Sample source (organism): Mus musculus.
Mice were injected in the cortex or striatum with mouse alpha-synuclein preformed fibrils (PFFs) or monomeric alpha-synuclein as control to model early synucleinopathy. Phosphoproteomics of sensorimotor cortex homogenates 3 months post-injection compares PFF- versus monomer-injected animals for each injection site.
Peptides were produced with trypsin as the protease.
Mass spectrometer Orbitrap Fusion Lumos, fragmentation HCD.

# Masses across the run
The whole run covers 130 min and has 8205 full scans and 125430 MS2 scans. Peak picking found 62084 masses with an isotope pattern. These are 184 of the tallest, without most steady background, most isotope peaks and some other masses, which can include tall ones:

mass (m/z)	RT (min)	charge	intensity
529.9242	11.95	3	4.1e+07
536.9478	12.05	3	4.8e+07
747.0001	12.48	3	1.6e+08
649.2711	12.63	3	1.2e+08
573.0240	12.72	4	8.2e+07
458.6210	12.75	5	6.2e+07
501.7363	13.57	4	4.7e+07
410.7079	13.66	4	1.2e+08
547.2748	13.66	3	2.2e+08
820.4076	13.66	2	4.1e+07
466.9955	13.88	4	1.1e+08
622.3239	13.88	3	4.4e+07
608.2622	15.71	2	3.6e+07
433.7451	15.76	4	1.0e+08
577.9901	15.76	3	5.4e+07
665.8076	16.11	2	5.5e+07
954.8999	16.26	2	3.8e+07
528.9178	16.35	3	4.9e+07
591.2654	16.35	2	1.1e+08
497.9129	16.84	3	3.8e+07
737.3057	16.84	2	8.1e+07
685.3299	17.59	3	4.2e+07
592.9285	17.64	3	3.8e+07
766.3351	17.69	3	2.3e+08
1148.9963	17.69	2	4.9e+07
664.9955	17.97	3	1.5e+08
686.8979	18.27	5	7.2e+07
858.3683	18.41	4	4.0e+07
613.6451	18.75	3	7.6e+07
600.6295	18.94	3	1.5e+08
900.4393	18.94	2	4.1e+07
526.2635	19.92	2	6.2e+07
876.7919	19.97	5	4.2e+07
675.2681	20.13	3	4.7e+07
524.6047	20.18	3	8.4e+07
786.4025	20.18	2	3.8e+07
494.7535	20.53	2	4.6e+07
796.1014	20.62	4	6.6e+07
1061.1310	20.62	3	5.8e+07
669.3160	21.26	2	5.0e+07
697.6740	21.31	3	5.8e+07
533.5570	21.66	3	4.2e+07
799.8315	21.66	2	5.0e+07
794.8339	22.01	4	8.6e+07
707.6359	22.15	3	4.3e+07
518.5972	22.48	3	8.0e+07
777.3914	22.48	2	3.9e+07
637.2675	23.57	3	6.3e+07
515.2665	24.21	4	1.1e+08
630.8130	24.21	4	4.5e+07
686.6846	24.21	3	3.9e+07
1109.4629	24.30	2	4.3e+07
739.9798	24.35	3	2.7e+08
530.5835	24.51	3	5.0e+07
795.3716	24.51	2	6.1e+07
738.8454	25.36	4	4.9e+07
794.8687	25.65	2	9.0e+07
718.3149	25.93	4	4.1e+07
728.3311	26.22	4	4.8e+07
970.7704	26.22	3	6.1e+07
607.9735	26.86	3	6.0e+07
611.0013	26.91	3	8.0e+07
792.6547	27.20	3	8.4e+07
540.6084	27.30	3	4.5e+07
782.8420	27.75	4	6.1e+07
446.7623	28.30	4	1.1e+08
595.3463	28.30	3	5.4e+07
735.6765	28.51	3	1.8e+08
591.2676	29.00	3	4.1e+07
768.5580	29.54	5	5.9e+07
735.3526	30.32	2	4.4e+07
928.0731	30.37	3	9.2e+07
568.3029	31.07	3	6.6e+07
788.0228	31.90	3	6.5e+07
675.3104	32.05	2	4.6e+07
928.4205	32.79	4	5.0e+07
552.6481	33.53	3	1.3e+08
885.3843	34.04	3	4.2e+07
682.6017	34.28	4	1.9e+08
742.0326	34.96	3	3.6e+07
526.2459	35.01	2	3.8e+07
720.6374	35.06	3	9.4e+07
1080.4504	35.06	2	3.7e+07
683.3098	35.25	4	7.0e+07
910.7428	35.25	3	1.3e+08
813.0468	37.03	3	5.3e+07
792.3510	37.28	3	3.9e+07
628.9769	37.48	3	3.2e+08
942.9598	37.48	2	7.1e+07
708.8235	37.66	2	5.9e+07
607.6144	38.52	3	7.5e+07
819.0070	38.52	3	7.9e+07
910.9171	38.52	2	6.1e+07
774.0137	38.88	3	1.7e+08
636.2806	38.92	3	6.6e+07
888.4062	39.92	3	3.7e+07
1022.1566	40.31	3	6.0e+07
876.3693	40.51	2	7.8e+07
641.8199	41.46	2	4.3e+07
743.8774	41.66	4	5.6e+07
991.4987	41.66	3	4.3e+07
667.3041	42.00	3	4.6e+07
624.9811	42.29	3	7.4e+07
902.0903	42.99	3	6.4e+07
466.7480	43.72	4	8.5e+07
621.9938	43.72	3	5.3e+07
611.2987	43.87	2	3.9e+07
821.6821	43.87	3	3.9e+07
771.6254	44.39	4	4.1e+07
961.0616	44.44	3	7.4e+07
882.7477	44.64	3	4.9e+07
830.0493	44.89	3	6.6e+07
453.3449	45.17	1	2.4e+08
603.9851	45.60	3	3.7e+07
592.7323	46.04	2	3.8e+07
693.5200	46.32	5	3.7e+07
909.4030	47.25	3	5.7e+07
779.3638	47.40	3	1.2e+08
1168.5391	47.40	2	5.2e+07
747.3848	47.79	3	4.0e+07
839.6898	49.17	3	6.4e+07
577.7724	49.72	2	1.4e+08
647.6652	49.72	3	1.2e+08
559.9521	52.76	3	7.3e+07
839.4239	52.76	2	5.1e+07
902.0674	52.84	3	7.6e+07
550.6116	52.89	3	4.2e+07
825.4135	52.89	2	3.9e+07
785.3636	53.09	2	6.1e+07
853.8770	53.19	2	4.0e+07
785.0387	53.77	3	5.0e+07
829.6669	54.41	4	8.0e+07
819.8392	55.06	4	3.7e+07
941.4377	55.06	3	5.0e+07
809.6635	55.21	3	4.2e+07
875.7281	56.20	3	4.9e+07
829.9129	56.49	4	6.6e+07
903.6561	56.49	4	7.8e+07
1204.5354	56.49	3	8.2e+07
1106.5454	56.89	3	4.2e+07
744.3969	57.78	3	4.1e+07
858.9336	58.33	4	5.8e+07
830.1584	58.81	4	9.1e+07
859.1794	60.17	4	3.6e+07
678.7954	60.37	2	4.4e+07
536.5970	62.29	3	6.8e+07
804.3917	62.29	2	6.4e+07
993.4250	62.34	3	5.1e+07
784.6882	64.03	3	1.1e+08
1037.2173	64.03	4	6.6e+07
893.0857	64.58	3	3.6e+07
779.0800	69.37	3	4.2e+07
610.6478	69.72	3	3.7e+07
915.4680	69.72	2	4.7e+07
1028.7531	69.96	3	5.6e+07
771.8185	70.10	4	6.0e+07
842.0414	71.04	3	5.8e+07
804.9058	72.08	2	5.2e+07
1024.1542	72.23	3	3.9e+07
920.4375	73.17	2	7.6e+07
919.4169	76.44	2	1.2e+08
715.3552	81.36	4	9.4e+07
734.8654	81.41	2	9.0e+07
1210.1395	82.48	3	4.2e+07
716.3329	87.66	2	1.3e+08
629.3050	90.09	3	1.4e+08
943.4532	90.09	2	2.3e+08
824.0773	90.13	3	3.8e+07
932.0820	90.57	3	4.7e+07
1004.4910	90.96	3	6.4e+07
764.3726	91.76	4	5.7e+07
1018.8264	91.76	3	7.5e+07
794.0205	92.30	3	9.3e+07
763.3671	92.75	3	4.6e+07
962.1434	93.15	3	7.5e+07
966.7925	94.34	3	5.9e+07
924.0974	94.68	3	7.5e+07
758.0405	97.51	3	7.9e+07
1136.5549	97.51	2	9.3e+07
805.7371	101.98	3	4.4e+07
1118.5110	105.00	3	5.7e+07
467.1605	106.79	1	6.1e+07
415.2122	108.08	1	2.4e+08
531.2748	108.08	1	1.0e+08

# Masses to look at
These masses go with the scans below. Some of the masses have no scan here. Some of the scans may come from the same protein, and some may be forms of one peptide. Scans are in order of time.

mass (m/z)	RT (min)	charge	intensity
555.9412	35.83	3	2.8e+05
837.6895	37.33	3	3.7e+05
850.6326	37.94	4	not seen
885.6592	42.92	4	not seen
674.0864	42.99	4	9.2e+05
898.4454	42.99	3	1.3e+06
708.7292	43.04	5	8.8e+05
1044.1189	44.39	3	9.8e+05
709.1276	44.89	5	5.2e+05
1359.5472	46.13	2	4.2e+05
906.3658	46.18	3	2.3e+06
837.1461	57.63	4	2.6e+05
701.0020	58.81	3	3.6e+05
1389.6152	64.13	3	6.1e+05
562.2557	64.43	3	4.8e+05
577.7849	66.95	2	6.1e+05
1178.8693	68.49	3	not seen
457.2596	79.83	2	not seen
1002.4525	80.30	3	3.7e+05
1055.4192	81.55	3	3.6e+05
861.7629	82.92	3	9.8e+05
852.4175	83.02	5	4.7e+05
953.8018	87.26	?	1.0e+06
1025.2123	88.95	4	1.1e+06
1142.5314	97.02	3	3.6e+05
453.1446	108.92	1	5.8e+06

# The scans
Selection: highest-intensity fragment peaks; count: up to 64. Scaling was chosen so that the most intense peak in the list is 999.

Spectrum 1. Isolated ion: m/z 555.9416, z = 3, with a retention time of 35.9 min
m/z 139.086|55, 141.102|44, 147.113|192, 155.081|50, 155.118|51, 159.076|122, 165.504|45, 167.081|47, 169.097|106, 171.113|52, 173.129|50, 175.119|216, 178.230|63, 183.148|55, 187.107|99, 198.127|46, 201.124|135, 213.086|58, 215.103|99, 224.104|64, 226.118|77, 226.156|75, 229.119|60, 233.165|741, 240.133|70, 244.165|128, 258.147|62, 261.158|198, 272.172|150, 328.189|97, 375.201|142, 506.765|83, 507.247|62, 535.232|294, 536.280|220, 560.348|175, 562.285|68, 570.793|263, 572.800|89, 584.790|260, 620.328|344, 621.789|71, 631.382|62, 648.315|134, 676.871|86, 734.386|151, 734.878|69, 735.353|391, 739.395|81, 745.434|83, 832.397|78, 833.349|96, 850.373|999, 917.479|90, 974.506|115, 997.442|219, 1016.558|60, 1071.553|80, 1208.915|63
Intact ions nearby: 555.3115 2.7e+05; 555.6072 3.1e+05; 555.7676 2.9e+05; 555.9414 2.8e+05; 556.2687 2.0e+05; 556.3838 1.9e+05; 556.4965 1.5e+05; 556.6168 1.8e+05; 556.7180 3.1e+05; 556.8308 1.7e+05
Fragment assignments:
147.113: y1
187.107: a2
215.103: b2
240.133: int(GSL-H2O)
258.147: int(GSL)
328.189: b3
536.280: y11++
560.348: y5
570.793: y12-H3PO4++
620.328: y13-H3PO4++
631.382: y6
676.871: y14-H3PO4++
734.386: y15-H3PO4++
745.434: y7
917.479: y9
974.506: y10
1071.553: y11
Suggested sequence: VDIVS[+79.9663]PGGDNAGSLRK selected as M+1
Match confidence: high
Protein: G protein-regulated inducer of neurite outgrowth 1 (Gprin1, Q3UNH4)

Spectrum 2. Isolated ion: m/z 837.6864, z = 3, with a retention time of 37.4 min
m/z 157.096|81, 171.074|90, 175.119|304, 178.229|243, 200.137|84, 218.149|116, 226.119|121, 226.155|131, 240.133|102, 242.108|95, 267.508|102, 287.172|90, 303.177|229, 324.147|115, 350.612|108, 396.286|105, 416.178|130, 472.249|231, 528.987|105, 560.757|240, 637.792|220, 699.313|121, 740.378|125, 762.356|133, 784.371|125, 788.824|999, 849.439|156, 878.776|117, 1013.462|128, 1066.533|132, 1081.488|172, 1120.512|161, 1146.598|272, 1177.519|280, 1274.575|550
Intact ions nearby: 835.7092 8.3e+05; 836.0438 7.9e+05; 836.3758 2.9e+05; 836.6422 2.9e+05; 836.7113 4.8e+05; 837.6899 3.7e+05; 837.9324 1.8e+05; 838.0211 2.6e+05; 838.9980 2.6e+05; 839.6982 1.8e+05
Fragment assignments:
175.119: y1
226.119: int(APG)
240.133: int(AAP)
303.177: y3
560.757: y11++
637.792: y13++
762.356: y7
1120.512: y11
1177.519: y12
1274.575: y13
Suggested sequence: NTADS[+79.9663]PTGEAAAAPGPSSSAC[+57.0215]LDAGR
Match confidence: low
Other contenders: NT[+79.9663]ADSPTGEAAAAPGPSSSAC[+57.0215]LDAGR (very low)
The doubt is over which residue is modified.
Protein: NHS-like protein 2 (Nhsl2, B1AXH1), if the peptide is right

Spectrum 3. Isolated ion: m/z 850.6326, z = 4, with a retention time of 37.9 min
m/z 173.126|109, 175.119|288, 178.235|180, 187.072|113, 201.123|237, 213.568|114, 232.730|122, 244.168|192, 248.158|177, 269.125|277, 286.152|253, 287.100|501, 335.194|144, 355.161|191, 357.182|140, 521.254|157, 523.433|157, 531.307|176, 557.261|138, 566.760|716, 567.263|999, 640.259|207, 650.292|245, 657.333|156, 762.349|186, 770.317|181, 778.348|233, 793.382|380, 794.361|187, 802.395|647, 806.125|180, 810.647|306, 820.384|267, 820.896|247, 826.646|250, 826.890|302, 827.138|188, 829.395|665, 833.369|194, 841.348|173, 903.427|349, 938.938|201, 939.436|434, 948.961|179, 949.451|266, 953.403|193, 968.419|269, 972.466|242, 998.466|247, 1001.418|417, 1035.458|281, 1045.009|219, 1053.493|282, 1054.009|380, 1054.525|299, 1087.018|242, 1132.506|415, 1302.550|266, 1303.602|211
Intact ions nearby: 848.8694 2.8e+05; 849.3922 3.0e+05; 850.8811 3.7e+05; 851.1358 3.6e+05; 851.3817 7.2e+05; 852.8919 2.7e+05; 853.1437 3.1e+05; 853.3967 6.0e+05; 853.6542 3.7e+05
Fragment assignments:
248.158: y2
269.125: b2-NH3
286.152: b2
335.194: y3
566.760: y11++
567.263: y11++ 13C
939.436: b17++
968.419: b10-H3PO4
1035.458: y10
1132.506: y11
Suggested sequence: ERPGS[+79.9663]TGEGDLVSLRENDM[+15.9949]KPPDNTDSASTK
Match confidence: very low
Other contenders: ERPGST[+79.9663]GEGDLVSLRENDM[+15.9949]KPPDNTDSASTK (very low)
The doubt is over which residue is modified.
Protein: G protein-regulated inducer of neurite outgrowth 1 (Gprin1, Q3UNH4), if the peptide is right

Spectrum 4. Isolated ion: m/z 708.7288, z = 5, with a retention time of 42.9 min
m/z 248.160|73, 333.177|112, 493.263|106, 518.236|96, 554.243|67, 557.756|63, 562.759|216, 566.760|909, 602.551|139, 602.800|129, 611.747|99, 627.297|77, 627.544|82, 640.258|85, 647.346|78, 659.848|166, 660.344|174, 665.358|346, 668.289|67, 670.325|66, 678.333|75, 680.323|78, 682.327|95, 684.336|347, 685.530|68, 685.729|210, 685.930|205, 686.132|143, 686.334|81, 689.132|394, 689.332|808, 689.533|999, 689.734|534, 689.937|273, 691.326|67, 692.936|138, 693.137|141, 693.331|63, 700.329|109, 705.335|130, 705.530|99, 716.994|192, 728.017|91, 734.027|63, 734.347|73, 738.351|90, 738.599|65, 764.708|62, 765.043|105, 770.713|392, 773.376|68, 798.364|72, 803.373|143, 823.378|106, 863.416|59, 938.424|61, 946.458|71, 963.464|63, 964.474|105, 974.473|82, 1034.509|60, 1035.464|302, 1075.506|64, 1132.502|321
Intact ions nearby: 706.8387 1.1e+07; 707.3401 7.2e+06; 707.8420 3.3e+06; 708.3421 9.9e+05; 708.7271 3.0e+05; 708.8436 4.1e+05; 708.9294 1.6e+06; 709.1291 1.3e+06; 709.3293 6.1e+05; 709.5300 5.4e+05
Fragment assignments:
248.160: y2
333.177: b6-H3PO4++
493.263: y5
518.236: y10++
557.756: y11-H2O++
562.759: b11-H3PO4++
566.760: y11++
611.747: b11++
640.258: int(PPDNTD)
668.289: b12++
689.132: precursor-H3PO4^5
689.332: precursor-H3PO4^5 13C
689.533: precursor-H3PO4^5 13C2
689.734: precursor-H3PO4^5 13C3
691.326: y7-H2O
716.994: b19+++
773.376: y21+++
803.373: b21+++
823.378: y8
1035.464: y10
1132.502: y11
Suggested sequence: RERPGS[+79.9663]TGEGDLVSLRENDMKPPDNTDSASTK
Match confidence: medium
Other contenders: RERPGST[+79.9663]GEGDLVSLRENDMKPPDNTDSASTK (very low)
The doubt is over which residue is modified.
Protein: G protein-regulated inducer of neurite outgrowth 1 (Gprin1, Q3UNH4)

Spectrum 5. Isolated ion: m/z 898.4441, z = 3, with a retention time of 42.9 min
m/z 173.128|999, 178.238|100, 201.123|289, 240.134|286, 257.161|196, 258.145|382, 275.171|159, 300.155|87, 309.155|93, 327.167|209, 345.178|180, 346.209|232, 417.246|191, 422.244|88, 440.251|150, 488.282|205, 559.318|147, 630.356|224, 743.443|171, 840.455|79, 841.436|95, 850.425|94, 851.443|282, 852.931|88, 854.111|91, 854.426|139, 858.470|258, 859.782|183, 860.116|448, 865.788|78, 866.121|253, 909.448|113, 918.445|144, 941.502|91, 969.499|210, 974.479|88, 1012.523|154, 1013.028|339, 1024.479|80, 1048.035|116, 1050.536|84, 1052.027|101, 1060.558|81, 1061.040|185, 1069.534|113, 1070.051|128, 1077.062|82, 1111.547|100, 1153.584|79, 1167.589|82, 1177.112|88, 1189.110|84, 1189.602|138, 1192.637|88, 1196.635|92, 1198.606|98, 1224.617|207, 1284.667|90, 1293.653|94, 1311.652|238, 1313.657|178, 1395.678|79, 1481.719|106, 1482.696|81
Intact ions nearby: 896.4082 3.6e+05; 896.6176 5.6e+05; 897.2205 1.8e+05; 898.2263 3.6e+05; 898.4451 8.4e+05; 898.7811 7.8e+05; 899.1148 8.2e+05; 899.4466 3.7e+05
Fragment assignments:
173.128: a2
201.123: b2
240.134: b3-H2O
257.161: y2-H2O
258.145: b3
275.171: y2
300.155: int(DLA)
327.167: b4-H2O
345.178: b4
346.209: y3
417.246: y4
440.251: b5-H2O
488.282: y5
559.318: y6
630.356: y7
743.443: y8
840.455: b8
841.436: y9-NH3
858.470: y9
865.788: precursor-H3PO4+++
941.502: a9
969.499: b9
1069.534: y21-H3PO4++
1153.584: b11
1196.635: a12
1224.617: b12
1293.653: b13-H2O
1311.652: b13
1395.678: b14-NH3
1481.719: b15-H3PO4
Suggested sequence: SIGSLPEREPSASTS[+79.9663]QKDLAAAAAQK
Match confidence: medium
Other contenders: SIGSLPEREPSAST[+79.9663]SQKDLAAAAAQK (very low); SIGSLPEREPSAS[+79.9663]TSQKDLAAAAAQK (very low)
The doubt is over which residue is modified.
Protein: G protein-regulated inducer of neurite outgrowth 1 (Gprin1, Q3UNH4)

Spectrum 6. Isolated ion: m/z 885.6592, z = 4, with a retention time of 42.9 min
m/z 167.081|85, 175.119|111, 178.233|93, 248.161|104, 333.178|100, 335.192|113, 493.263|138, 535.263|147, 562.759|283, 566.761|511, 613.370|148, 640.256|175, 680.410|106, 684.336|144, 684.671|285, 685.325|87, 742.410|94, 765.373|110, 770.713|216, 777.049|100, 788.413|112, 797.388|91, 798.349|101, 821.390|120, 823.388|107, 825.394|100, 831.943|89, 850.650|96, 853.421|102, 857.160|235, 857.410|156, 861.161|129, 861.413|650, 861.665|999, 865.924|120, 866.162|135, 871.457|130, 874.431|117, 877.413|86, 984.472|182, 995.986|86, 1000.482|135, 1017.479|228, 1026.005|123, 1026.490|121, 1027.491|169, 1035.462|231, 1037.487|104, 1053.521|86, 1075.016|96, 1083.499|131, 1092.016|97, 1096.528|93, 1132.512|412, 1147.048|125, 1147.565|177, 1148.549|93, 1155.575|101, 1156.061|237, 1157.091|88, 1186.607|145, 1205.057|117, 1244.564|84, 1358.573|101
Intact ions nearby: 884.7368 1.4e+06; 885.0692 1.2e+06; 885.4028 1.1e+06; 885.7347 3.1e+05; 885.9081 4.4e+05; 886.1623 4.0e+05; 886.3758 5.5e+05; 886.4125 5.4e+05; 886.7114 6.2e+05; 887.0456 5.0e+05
Fragment assignments:
248.161: y2
333.178: b6-H3PO4++
335.192: y3
493.263: y5
562.759: b11-H3PO4++
566.761: y11++
640.256: int(PPDNTD)
823.388: y8
861.161: precursor-H3PO4++++
1017.479: b18++
1026.005: b19-H3PO4++
1035.462: y10
1132.512: y11
1155.575: b21-H3PO4++
1244.564: b22-NH3++
Suggested sequence: RERPGS[+79.9663]TGEGDLVSLRENDMKPPDNTDSASTK
Match confidence: medium
Other contenders: RERPGST[+79.9663]GEGDLVSLRENDMKPPDNTDSASTK (very low)
The doubt is over which residue is modified.
Protein: G protein-regulated inducer of neurite outgrowth 1 (Gprin1, Q3UNH4)

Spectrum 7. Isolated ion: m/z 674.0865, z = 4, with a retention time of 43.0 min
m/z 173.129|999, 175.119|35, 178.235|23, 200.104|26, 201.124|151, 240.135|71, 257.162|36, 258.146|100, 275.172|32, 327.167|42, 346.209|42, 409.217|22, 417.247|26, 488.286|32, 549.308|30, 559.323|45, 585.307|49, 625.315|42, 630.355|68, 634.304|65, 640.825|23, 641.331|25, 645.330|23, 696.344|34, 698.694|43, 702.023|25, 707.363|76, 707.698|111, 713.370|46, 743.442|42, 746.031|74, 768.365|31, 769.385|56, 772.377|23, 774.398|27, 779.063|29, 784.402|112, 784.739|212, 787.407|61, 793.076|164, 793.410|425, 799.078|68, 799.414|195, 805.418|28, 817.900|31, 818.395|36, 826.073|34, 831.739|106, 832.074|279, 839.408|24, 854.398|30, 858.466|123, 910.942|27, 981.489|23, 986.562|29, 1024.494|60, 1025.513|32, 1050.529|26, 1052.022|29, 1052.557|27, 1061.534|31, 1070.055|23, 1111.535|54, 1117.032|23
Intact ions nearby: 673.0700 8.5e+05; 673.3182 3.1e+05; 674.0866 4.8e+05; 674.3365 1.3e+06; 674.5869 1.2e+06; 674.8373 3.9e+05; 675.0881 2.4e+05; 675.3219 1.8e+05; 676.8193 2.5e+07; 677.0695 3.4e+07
Fragment assignments:
173.129: a2
200.104: int(AQ)
201.124: b2
240.135: b3-H2O
257.162: y2-H2O
258.146: b3
275.172: y2
327.167: b4-H3PO4
346.209: y3
417.247: y4
488.286: y5
549.308: y11-NH3++
559.323: y6
630.355: y7
743.442: y8
774.398: y16++
831.739: y24+++
832.074: y24+++ 13C
854.398: b16++
858.466: y9
986.562: y10
1070.055: y21-NH3++
Suggested sequence: SIGS[+79.9663]LPEREPSASTSQKDLAAAAAQK
Match confidence: low
Other contenders: SIGSLPEREPSAS[+79.9663]TSQKDLAAAAAQK (very low); SIGSLPEREPSASTS[+79.9663]QKDLAAAAAQK (very low); SIGSLPEREPS[+79.9663]ASTSQKDLAAAAAQK (very low)
The doubt is over which residue is modified.
Protein: G protein-regulated inducer of neurite outgrowth 1 (Gprin1, Q3UNH4)

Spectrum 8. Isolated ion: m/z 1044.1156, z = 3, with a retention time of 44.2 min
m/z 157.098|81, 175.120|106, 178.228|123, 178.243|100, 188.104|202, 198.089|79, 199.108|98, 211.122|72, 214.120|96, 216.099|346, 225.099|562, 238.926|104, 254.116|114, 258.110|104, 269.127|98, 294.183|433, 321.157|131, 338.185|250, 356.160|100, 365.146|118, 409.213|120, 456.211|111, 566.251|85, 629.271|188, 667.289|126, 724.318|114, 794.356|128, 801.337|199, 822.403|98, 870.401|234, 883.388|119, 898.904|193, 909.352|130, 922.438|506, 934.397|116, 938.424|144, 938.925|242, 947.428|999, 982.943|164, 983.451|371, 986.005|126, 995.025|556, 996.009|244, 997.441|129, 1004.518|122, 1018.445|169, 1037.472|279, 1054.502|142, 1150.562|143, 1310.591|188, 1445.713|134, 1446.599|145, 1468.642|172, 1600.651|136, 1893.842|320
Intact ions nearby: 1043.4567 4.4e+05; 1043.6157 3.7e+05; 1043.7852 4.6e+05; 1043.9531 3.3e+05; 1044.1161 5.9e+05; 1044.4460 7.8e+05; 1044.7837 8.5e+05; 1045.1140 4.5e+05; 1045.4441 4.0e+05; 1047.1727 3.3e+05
Fragment assignments:
188.104: a2
198.089: b2-H2O
199.108: int(PT)
214.120: int(AAA)
216.099: b2
258.110: int(GEA)
269.127: b3-H2O
294.183: y2
409.213: y3
456.211: int(PTGEA)
870.401: y16++
898.904: y17++
922.438: y8
938.424: y18-H2O++
938.925: y18-NH3++
947.428: y18++
982.943: y19++
983.451: y19++ 13C
997.441: b11-H3PO4
1018.445: y20++
1037.472: y9
1150.562: y10
1310.591: y11
1468.642: y13
1893.842: y18
Suggested sequence: NTADS[+79.9663]PTGEAAAAPGPSSSAC[+57.0215]LDAGRNDDFK
Match confidence: medium
Other contenders: NTADSPT[+79.9663]GEAAAAPGPSSSAC[+57.0215]LDAGRNDDFK (very low)
The doubt is over which residue is modified.
Protein: NHS-like protein 2 (Nhsl2, B1AXH1)

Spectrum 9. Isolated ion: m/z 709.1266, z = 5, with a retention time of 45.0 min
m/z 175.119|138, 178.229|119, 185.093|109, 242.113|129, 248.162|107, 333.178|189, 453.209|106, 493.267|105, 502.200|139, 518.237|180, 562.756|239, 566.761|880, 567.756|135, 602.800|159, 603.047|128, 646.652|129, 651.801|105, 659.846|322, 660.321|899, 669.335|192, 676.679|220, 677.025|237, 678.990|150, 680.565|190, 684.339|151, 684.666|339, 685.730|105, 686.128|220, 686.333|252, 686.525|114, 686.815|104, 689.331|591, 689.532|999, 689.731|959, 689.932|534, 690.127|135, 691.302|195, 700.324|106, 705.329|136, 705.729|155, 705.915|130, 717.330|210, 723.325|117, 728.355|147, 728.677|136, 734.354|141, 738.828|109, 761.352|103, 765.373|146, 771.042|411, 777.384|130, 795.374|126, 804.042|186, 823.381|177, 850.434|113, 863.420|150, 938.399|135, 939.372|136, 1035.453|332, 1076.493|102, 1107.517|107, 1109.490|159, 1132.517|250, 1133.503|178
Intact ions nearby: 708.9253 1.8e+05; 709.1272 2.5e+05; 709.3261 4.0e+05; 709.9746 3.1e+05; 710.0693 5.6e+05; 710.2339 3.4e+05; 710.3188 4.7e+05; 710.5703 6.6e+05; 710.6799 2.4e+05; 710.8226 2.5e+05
Fragment assignments:
248.162: y2
333.178: b6-H3PO4++
493.267: y5
518.237: y10++
562.756: b11-H3PO4++
566.761: y11++
705.329: precursor-NH3^5
761.352: b14++
823.381: y8
938.399: y9
1035.453: y10
1132.517: y11
Suggested sequence: RERPGS[+79.9663]TGEGDLVSLRENDMKPPDNTDSASTK selected as M+2
Match confidence: medium
Other contenders: RERPGST[+79.9663]GEGDLVSLRENDMKPPDNTDSASTK selected as M+2 (very low)
The doubt is over which residue is modified.
Protein: G protein-regulated inducer of neurite outgrowth 1 (Gprin1, Q3UNH4)

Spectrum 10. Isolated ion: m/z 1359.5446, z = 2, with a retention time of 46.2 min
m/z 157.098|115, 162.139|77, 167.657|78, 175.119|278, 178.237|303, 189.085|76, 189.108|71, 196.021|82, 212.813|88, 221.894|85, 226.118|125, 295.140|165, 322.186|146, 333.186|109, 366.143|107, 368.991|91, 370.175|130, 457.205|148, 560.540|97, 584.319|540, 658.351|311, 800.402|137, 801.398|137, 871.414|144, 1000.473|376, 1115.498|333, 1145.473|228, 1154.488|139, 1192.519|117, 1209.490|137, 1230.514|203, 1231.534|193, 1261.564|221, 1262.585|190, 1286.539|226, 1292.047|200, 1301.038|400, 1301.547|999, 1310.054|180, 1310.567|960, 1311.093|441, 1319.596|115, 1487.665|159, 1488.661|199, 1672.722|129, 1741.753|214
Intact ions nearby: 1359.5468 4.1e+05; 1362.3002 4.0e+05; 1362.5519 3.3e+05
Fragment assignments:
157.098: a2
175.119: y1
295.140: b3-H2O
322.186: y2
370.175: b4
457.205: b5
584.319: y4
800.402: y6
801.398: y6 13C
1000.473: y8
1115.498: y9
1230.514: y10
1310.054: precursor-H3PO4++
1310.567: precursor-H3PO4++ 13C
1487.665: y12
1488.661: y12 13C
Suggested sequence: SPQGSSESTS[+79.9663]SDKEDDEATDYVFR selected as M+1
Match confidence: very low
Other contenders: SPQGSSESTSS[+79.9663]DKEDDEATDYVFR selected as M+1 (very low); SPQGSSES[+79.9663]TSSDKEDDEATDYVFR selected as M+1 (very low); SPQGSS[+79.9663]ESTSSDKEDDEATDYVFR selected as M+1 (very low)
The doubt is over which residue is modified.
Protein: Small G protein signaling modulator 1 (Sgsm1, Q8BPQ7), if the peptide is right

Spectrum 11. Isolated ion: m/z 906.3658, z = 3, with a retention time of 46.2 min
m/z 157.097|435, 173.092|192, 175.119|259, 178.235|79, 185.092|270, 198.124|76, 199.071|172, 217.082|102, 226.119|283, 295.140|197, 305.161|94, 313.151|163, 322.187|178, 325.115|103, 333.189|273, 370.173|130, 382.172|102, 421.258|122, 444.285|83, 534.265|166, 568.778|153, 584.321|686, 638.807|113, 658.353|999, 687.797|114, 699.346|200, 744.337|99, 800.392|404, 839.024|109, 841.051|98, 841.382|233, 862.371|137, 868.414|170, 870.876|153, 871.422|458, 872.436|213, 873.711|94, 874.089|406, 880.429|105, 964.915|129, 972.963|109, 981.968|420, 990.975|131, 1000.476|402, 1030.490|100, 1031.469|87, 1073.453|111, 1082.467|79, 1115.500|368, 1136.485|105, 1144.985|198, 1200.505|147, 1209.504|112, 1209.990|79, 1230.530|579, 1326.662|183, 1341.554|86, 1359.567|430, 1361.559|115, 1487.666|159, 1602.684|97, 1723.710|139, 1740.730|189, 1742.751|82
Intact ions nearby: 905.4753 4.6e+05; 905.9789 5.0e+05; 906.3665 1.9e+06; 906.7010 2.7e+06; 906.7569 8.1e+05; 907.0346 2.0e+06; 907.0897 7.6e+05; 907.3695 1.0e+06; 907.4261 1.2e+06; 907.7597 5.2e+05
Fragment assignments:
157.097: a2
173.092: int(AT)
175.119: y1
185.092: b2
198.124: int(PQ-CO)
199.071: int(SE-H2O)
217.082: int(SE)
226.119: int(PQ)
295.140: b3-H2O
305.161: y2-NH3
313.151: b3
322.187: y2
370.173: b4
421.258: y3
584.321: y4
699.346: y5
744.337: y12++
800.392: y6
871.422: y7
873.711: precursor-H3PO4+++
1000.476: y8
1115.500: y9
1230.530: y10
1341.554: y11-H2O
1359.567: y11
1487.666: y12
1602.684: y13
Suggested sequence: SPQGSSES[+79.9663]TSSDKEDDEATDYVFR
Match confidence: very low
Other contenders: SPQGSS[+79.9663]ESTSSDKEDDEATDYVFR (very low); SPQGSSESTS[+79.9663]SDKEDDEATDYVFR (very low); SPQGSSEST[+79.9663]SSDKEDDEATDYVFR (very low)
The doubt is over which residue is modified.
Protein: Small G protein signaling modulator 1 (Sgsm1, Q8BPQ7), if the peptide is right

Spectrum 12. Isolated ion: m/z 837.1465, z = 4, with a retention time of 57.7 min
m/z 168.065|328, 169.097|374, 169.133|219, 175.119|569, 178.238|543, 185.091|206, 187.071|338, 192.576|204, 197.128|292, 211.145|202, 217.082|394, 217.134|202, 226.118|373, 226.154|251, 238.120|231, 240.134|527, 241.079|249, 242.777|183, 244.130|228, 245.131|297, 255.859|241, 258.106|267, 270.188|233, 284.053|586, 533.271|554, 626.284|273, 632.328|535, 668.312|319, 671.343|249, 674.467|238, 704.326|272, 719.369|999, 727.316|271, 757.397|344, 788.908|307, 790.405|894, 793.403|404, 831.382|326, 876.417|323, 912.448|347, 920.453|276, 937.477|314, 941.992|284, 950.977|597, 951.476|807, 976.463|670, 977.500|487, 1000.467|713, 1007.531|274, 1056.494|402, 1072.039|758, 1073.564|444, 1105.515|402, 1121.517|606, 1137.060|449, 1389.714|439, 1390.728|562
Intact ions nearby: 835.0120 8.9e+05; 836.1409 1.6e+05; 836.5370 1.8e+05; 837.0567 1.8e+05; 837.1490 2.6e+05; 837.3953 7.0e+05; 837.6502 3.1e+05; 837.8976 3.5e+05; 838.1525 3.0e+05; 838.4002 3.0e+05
Fragment assignments:
175.119: y1
533.271: y4
632.328: y5
719.369: y6
790.405: y7
876.417: b24+++
937.477: b9-NH3
950.977: b18-H3PO4++
951.476: b18-H3PO4++ 13C
976.463: y9
1007.531: b19-H3PO4++
1056.494: b19++
1072.039: b20-H3PO4++
1105.515: y10
1121.517: b10
Suggested sequence: SDSLRPALNS[+79.9663]PVERPSPDLEEGEASVQTER
Match confidence: very low
Other contenders: S[+79.9663]DSLRPALNSPVERPSPDLEEGEASVQTER (very low); SDS[+79.9663]LRPALNSPVERPSPDLEEGEASVQTER (very low)
The doubt is over which residue is modified.
Protein: E3 ubiquitin-protein ligase AMFR (Amfr, Q9R049)

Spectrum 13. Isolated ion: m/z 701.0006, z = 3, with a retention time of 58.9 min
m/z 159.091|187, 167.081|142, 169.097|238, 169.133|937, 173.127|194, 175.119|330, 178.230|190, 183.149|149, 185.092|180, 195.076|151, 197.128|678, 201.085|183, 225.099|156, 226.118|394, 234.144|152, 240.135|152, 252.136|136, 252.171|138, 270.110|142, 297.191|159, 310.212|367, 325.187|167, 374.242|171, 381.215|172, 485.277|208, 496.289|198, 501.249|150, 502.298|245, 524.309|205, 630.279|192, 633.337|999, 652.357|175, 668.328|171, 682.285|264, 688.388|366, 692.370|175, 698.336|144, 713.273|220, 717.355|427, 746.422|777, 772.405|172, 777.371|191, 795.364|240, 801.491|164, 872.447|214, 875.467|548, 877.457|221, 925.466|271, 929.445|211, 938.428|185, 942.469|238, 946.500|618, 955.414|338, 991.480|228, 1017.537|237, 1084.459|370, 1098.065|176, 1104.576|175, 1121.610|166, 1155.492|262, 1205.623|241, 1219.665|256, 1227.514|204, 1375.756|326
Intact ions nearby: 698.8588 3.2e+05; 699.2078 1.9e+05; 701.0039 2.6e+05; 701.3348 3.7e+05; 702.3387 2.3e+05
Fragment assignments:
226.118: b2-NH3
240.135: b5-NH3++
374.242: y3
485.277: y4-NH3
496.289: b5
501.249: int(LMQQ)
502.298: y4
633.337: y5
668.328: b7
746.422: y6
875.467: y7
946.500: y8
955.414: b10
1017.537: y9
1084.459: b11
1155.492: b12
Suggested sequence: KNPGVGN[+0.9840]GDDEAAELMQQVK
Match confidence: high
Protein: Microtubule-associated protein RP/EB family member 1 (Mapre1, Q61166)

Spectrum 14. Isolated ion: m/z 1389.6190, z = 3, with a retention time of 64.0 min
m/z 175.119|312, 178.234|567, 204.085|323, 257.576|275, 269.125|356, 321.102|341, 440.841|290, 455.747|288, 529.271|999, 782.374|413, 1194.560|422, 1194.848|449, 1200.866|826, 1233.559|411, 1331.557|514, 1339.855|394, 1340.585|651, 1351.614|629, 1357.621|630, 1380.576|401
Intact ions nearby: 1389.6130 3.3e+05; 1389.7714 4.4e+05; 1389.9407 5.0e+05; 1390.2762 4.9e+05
Fragment assignments: none made
Suggested sequence: no reliable match

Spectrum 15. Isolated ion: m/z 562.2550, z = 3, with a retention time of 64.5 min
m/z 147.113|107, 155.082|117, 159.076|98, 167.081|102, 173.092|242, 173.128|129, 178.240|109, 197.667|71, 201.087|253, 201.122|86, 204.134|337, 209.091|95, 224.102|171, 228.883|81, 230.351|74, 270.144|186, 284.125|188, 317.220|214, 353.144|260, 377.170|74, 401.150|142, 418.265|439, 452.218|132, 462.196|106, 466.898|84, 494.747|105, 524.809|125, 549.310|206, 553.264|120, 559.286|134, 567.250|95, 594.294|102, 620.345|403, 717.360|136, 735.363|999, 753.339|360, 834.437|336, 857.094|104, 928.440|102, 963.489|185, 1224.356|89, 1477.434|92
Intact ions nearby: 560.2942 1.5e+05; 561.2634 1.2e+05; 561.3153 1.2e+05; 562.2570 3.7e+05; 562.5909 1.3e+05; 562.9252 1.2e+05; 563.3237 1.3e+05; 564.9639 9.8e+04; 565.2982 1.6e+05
Fragment assignments:
147.113: y1
155.082: int(PG)
173.092: a2
201.087: b2
201.122: y4-NH3++
204.134: y2
284.125: b3-H2O
317.220: y3
418.265: y4
549.310: y5
559.286: y11++
620.345: y6
717.360: y7-H2O
735.363: y7
753.339: b8-H3PO4
834.437: y8
963.489: y9
Suggested sequence: AETVS[+79.9663]PGEVDAMTLGK
Match confidence: medium
Other contenders: AET[+79.9663]VSPGEVDAMTLGK (very low)
The doubt is over which residue is modified.
Protein: G protein-regulated inducer of neurite outgrowth 1 (Gprin1, Q3UNH4)

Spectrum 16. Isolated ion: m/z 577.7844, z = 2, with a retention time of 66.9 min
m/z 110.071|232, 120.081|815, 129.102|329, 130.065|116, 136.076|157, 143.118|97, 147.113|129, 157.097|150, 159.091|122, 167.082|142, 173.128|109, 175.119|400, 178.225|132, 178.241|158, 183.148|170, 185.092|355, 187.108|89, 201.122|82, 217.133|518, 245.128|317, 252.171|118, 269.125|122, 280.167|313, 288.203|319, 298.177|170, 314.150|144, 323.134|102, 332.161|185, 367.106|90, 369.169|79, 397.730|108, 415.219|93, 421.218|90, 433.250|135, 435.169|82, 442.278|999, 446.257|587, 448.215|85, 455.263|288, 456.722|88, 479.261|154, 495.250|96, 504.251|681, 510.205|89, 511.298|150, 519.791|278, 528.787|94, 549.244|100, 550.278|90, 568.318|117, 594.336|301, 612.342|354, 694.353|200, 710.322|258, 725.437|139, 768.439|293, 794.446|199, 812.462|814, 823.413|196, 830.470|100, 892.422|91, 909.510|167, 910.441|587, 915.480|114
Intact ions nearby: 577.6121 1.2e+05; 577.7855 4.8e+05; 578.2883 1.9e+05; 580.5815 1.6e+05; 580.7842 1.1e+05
Fragment assignments:
120.081: imm. F
157.097: int(PS-CO)
167.082: int(PS-H2O)
173.128: int(SL-CO)
175.119: y1
185.092: int(PS)
201.122: int(SL)
217.133: a2
245.128: b2
280.167: int(PSL-H2O)
288.203: y2
298.177: int(PSL)
314.150: b3-H2O
332.161: b3
442.278: y4
455.263: y9-H3PO4++
495.250: y9-H2O++
504.251: y9++
511.298: y5-H3PO4
612.342: y6-H3PO4
710.322: y6
725.437: y7-H3PO4
812.462: y8-H3PO4
823.413: y7
892.422: y8-H2O
909.510: y9-H3PO4
910.441: y8
Suggested sequence: FPSLTS[+79.9663]PGLR
Match confidence: high
Protein: NHS-like protein 2 (Nhsl2, B1AXH1)

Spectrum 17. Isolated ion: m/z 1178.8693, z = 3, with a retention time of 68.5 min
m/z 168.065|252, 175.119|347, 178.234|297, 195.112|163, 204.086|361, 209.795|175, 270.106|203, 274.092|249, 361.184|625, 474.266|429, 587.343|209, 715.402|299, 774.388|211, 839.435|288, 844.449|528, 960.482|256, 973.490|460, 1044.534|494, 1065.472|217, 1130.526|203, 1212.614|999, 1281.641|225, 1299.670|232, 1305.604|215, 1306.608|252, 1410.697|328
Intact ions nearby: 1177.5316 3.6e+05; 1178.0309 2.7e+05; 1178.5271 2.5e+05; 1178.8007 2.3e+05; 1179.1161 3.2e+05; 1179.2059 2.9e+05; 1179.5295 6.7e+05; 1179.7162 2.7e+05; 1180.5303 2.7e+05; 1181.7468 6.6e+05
Fragment assignments:
175.119: y1
270.106: int(DGP)
361.184: y3
474.266: y4
587.343: y5
715.402: y6
844.449: y7
973.490: y8
1044.534: y9
1212.614: y11
1281.641: y12-H3PO4
1410.697: y13-H3PO4
Suggested sequence: VDGPDVALKDSDQVAQSDGEES[+79.9663]PAAEEQLLGER
Match confidence: medium
Other contenders: VDGPDVALKDS[+79.9663]DQVAQSDGEESPAAEEQLLGER (very low); VDGPDVALKDSDQVAQS[+79.9663]DGEESPAAEEQLLGER (very low)
The doubt is over which residue is modified.
Protein: Protein transport protein Sec31A (Sec31a, Q3UPL0)

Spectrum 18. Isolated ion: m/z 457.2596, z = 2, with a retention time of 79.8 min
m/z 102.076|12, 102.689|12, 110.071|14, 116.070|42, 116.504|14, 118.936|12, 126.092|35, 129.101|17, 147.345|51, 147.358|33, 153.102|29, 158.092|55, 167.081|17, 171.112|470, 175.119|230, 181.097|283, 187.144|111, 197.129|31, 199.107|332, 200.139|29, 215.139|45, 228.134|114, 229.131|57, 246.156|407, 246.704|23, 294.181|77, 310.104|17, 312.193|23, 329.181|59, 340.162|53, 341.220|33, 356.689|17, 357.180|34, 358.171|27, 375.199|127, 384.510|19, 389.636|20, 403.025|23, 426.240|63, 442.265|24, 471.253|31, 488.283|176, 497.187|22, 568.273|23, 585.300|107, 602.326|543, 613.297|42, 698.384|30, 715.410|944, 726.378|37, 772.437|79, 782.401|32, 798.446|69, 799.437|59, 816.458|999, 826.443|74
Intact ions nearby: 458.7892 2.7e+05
Fragment assignments:
158.092: y1-NH3
171.112: a2
175.119: y1
181.097: b2-H2O
187.144: int(TL-CO)
197.129: int(TL-H2O)
199.107: b2
200.139: int(LN-CO)
215.139: int(TL)
228.134: int(LN)
229.131: y2-NH3
246.156: y2
294.181: b3-H2O
312.193: b3
329.181: int(TLN)
341.220: int(LNL)
357.180: int(NLE)
358.171: y3-NH3
375.199: y3
442.265: int(TLNL)
471.253: y4-NH3
488.283: y4
585.300: y5-NH3
602.326: y5
698.384: y6-NH3
715.410: y6
798.446: y7-H2O
799.437: y7-NH3
816.458: y7
Suggested sequence: PTLNLEAR
Match confidence: high
Protein: Protein-tyrosine kinase 2-beta (Ptk2b, Q9QVP9)

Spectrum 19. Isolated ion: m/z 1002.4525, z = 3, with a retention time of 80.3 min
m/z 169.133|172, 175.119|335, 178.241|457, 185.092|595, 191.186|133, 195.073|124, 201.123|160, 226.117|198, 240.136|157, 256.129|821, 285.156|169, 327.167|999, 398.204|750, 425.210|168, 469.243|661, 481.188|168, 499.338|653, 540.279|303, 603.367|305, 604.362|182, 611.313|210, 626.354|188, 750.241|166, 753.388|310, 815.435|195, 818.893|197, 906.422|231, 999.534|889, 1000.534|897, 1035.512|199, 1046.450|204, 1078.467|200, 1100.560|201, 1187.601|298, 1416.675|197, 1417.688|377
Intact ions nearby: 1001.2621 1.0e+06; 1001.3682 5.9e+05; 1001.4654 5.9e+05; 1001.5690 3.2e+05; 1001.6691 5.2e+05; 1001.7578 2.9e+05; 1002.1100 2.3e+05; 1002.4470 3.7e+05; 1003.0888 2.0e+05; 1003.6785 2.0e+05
Fragment assignments:
175.119: y1
285.156: int(AVGG)
481.188: b4
603.367: y5
815.435: y7
906.422: b9
999.534: y9
1000.534: y9 13C
1046.450: b22-H3PO4++
1100.560: y10
1187.601: y11
1416.675: y14
1417.688: y14 13C
Suggested sequence: DMPHPLAGSS[+79.9663]SEEAVGGDSTPSPDLLMAR selected as M+1
Match confidence: low
Other contenders: DMPHPLAGSSS[+79.9663]EEAVGGDSTPSPDLLMAR selected as M+1 (very low); DMPHPLAGS[+79.9663]SSEEAVGGDSTPSPDLLMAR selected as M+1 (very low)
The doubt is over which residue is modified.
Protein: Sorting nexin-30 (Snx30, Q8CE50)

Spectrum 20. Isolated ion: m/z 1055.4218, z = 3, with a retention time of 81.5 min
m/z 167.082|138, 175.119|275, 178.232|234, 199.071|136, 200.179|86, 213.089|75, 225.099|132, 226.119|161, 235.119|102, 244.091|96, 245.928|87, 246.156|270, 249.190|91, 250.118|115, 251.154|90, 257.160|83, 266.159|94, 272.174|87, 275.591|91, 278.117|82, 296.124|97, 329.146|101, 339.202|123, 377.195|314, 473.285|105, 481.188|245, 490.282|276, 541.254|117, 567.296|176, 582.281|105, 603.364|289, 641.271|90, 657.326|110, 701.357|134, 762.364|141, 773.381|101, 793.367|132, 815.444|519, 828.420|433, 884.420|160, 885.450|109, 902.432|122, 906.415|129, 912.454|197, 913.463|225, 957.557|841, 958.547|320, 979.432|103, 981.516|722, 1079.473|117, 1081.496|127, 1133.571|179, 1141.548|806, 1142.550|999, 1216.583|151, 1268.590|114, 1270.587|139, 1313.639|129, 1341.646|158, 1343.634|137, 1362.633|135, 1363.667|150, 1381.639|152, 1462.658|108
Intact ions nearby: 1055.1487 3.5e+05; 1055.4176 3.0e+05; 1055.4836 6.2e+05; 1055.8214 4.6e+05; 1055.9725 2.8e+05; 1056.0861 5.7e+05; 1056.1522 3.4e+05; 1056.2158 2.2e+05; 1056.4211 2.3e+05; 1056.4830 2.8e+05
Fragment assignments:
175.119: y1
246.156: y2
329.146: int(VGGD)
339.202: int(PLAG)
377.195: y3
481.188: b4
490.282: y4
603.364: y5
701.357: y6-NH3
762.364: b7
815.444: y7
906.415: b9
981.516: y9-H3PO4
1341.646: y13-H3PO4
Suggested sequence: DMPHPLAGSS[+79.9663]S[+79.9663]EEAVGGDSTPS[+79.9663]PDLLMAR
Match confidence: very low
Other contenders: DMPHPLAGSS[+79.9663]SEEAVGGDST[+79.9663]PS[+79.9663]PDLLMAR (very low); DMPHPLAGSSS[+79.9663]EEAVGGDST[+79.9663]PS[+79.9663]PDLLMAR (very low); DMPHPLAGSSSEEAVGGDS[+79.9663]T[+79.9663]PS[+79.9663]PDLLMAR (very low)
The doubt is over which residue is modified.
Protein: Sorting nexin-30 (Snx30, Q8CE50), if the peptide is right

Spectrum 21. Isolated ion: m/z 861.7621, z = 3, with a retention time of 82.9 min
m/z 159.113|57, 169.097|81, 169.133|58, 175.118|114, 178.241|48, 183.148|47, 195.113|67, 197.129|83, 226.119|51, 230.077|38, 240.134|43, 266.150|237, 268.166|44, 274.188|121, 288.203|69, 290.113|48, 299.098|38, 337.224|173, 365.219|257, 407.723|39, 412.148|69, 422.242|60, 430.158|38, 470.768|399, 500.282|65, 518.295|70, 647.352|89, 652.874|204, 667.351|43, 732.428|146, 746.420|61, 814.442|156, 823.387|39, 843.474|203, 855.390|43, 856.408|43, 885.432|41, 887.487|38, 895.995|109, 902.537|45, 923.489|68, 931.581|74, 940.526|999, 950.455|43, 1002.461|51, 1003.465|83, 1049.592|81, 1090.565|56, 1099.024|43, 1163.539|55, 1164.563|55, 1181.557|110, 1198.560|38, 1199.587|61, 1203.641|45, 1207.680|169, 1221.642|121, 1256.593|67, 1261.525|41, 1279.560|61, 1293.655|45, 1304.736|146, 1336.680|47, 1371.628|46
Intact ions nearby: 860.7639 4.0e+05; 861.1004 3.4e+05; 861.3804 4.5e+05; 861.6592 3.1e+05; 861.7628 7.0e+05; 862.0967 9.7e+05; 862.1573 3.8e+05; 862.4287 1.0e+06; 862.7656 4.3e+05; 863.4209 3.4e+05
Fragment assignments:
169.097: b2-H3PO4
169.133: int(VP-CO)
175.118: y1
195.113: int(PP)
197.129: int(VP)
226.119: int(PQ)
240.134: b3-H3PO4
266.150: int(APP)
268.166: int(PAV)
274.188: y2
365.219: int(PPAV)
422.242: y7++
470.768: y8++
500.282: y4
647.352: y5
652.874: y12++
746.420: y6
814.442: y16-H2O++
843.474: y7
923.489: y8-NH3
940.526: y8
1181.557: b13-H3PO4
1207.680: y11
1261.525: b13-H2O
1304.736: y12
Suggested sequence: S[+79.9663]VATGPM[+15.9949]TPQAAAPPAVPPVFPEVR
Match confidence: medium
Other contenders: SVATGPM[+15.9949]T[+79.9663]PQAAAPPAVPPVFPEVR (very low)
The doubt is over which residue is modified.
Protein: G protein-regulated inducer of neurite outgrowth 1 (Gprin1, Q3UNH4)

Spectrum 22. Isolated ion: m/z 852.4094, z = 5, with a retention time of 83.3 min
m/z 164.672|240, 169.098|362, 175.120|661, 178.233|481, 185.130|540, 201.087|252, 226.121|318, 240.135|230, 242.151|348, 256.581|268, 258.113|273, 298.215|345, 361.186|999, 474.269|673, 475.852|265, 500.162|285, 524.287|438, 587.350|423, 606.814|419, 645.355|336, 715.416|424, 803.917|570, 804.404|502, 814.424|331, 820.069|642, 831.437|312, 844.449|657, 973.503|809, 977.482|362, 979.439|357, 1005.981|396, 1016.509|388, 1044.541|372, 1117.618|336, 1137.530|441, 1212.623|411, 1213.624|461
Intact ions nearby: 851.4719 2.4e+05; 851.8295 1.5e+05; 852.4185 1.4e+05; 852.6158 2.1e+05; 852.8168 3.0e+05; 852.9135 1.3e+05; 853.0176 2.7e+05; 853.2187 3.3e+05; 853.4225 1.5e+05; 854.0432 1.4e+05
Fragment assignments:
169.098: int(PA)
175.120: y1
185.130: b2
201.087: int(AE)
240.135: int(PAA)
242.151: int(QL)
258.113: int(EQ)
298.215: b3
361.186: y3
474.269: y4
587.350: y5
606.814: y11++
645.355: b13-NH3++
715.416: y6
844.449: y7
973.503: y8
1044.541: y9
1117.618: b22++
1212.623: y11
1213.624: y11 13C
Suggested sequence: IALALNKVDGPDVALKDSDQVAQSDGEES[+79.9663]PAAEEQLLGER
Match confidence: medium
Other contenders: IALALNKVDGPDVALKDSDQVAQS[+79.9663]DGEESPAAEEQLLGER (very low); IALALNKVDGPDVALKDS[+79.9663]DQVAQSDGEESPAAEEQLLGER (very low)
The doubt is over which residue is modified.
Protein: Protein transport protein Sec31A (Sec31a, Q3UPL0)

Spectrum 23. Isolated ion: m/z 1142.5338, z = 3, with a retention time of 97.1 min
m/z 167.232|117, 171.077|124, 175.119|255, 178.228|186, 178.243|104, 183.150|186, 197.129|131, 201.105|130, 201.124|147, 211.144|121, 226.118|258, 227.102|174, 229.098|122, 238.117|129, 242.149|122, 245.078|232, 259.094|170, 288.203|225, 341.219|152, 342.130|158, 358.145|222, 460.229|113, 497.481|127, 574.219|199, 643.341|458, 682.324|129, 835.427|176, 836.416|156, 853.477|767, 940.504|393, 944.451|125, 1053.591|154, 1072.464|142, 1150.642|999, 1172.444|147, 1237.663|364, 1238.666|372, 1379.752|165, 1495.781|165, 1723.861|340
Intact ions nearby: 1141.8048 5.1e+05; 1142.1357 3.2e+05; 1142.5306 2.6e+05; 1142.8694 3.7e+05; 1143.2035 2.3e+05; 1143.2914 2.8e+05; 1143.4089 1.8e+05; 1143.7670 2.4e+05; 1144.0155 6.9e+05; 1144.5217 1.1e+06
Fragment assignments:
175.119: y1
183.150: int(LP-CO)
201.105: int(PM-CO)
201.124: int(SL)
211.144: int(LP)
227.102: int(PE)
229.098: int(PM)
245.078: b2
259.094: int(EE)
288.203: y2
342.130: int(PED)
358.145: int(PME)
574.219: int(PMEES)
643.341: y5
853.477: y7
940.504: y8
1053.591: y9
1150.642: y10
1237.663: y11
1238.666: y11 13C
1495.781: y13
1723.861: y15
Suggested sequence: EDS[+79.9663]PASPPPEDSLVSLPMEESPLSPLPEELR selected as M+1
Match confidence: low
Other contenders: EDSPAS[+79.9663]PPPEDSLVSLPMEESPLSPLPEELR selected as M+1 (low)
The doubt is over which residue is modified.
Protein: Histone-lysine N-methyltransferase 2D (Kmt2d, Q6PDK2)

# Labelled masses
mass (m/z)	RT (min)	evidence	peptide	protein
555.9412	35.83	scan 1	VDIVS[+79.9663]PGGDNAGSLRK selected as M+1	Gprin1
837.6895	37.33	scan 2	NTADS[+79.9663]PTGEAAAAPGPSSSAC[+57.0215]LDAGR (only a guess)	Nhsl2, if the peptide is right
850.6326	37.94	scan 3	ERPGS[+79.9663]TGEGDLVSLRENDM[+15.9949]KPPDNTDSASTK (only a guess)	Gprin1, if the peptide is right
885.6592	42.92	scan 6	RERPGS[+79.9663]TGEGDLVSLRENDMKPPDNTDSASTK (site uncertain)	Gprin1
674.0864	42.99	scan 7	SIGS[+79.9663]LPEREPSASTSQKDLAAAAAQK (site uncertain)	Gprin1
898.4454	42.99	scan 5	SIGSLPEREPSASTS[+79.9663]QKDLAAAAAQK (site uncertain)	Gprin1
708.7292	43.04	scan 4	RERPGS[+79.9663]TGEGDLVSLRENDMKPPDNTDSASTK (site uncertain)	Gprin1
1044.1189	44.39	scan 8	NTADS[+79.9663]PTGEAAAAPGPSSSAC[+57.0215]LDAGRNDDFK (site uncertain)	Nhsl2
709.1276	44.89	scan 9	RERPGS[+79.9663]TGEGDLVSLRENDMKPPDNTDSASTK selected as M+2 (site uncertain)	Gprin1
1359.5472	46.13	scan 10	SPQGSSESTS[+79.9663]SDKEDDEATDYVFR selected as M+1 (only a guess)	Sgsm1, if the peptide is right
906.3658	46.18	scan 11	SPQGSSES[+79.9663]TSSDKEDDEATDYVFR (only a guess)	Sgsm1, if the peptide is right
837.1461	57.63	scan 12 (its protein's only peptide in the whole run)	SDSLRPALNS[+79.9663]PVERPSPDLEEGEASVQTER (site uncertain)	Amfr (rests on one peptide)
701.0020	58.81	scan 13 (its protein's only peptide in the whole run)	KNPGVGN[+0.9840]GDDEAAELMQQVK	Mapre1 (rests on one peptide)
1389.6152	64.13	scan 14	unlabelled	-
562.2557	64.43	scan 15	AETVS[+79.9663]PGEVDAMTLGK (site uncertain)	Gprin1
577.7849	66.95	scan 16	FPSLTS[+79.9663]PGLR	Nhsl2
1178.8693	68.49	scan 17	VDGPDVALKDSDQVAQSDGEES[+79.9663]PAAEEQLLGER (site uncertain)	Sec31a
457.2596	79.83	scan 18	PTLNLEAR	Ptk2b
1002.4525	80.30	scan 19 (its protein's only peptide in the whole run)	DMPHPLAGSS[+79.9663]SEEAVGGDSTPSPDLLMAR selected as M+1 (site uncertain)	Snx30 (rests on one peptide)
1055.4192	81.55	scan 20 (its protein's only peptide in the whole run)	DMPHPLAGSS[+79.9663]S[+79.9663]EEAVGGDSTPS[+79.9663]PDLLMAR (only a guess)	Snx30, if the peptide is right (rests on one peptide)
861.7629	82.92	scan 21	S[+79.9663]VATGPM[+15.9949]TPQAAAPPAVPPVFPEVR (site uncertain)	Gprin1
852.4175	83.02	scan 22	IALALNKVDGPDVALKDSDQVAQSDGEES[+79.9663]PAAEEQLLGER (site uncertain)	Sec31a
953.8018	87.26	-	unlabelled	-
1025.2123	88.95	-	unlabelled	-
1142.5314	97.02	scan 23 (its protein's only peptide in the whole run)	EDS[+79.9663]PASPPPEDSLVSLPMEESPLSPLPEELR selected as M+1 (site uncertain)	Kmt2d (rests on one peptide)
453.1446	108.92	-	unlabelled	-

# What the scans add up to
- Scans 1, 4, 5, 6, 7, 9, 15 and 21: 5 peptides of G protein-regulated inducer of neurite outgrowth 1 (Gprin1, Q3UNH4). These scans cover residues 178-193, 214-245, 491-506, 665-690 and 788-812 of its 932 residues. Scan 3 may belong here too.
- Scans 8 and 16: 2 peptides of NHS-like protein 2 (Nhsl2, B1AXH1). These scans cover residues 336-345 and 1141-1171 of its 1219 residues. Scan 2 may belong here too.
- Scans 17 and 22: 2 peptides of Protein transport protein Sec31A (Sec31a, Q3UPL0). These scans cover residues 503-542 of its 1230 residues.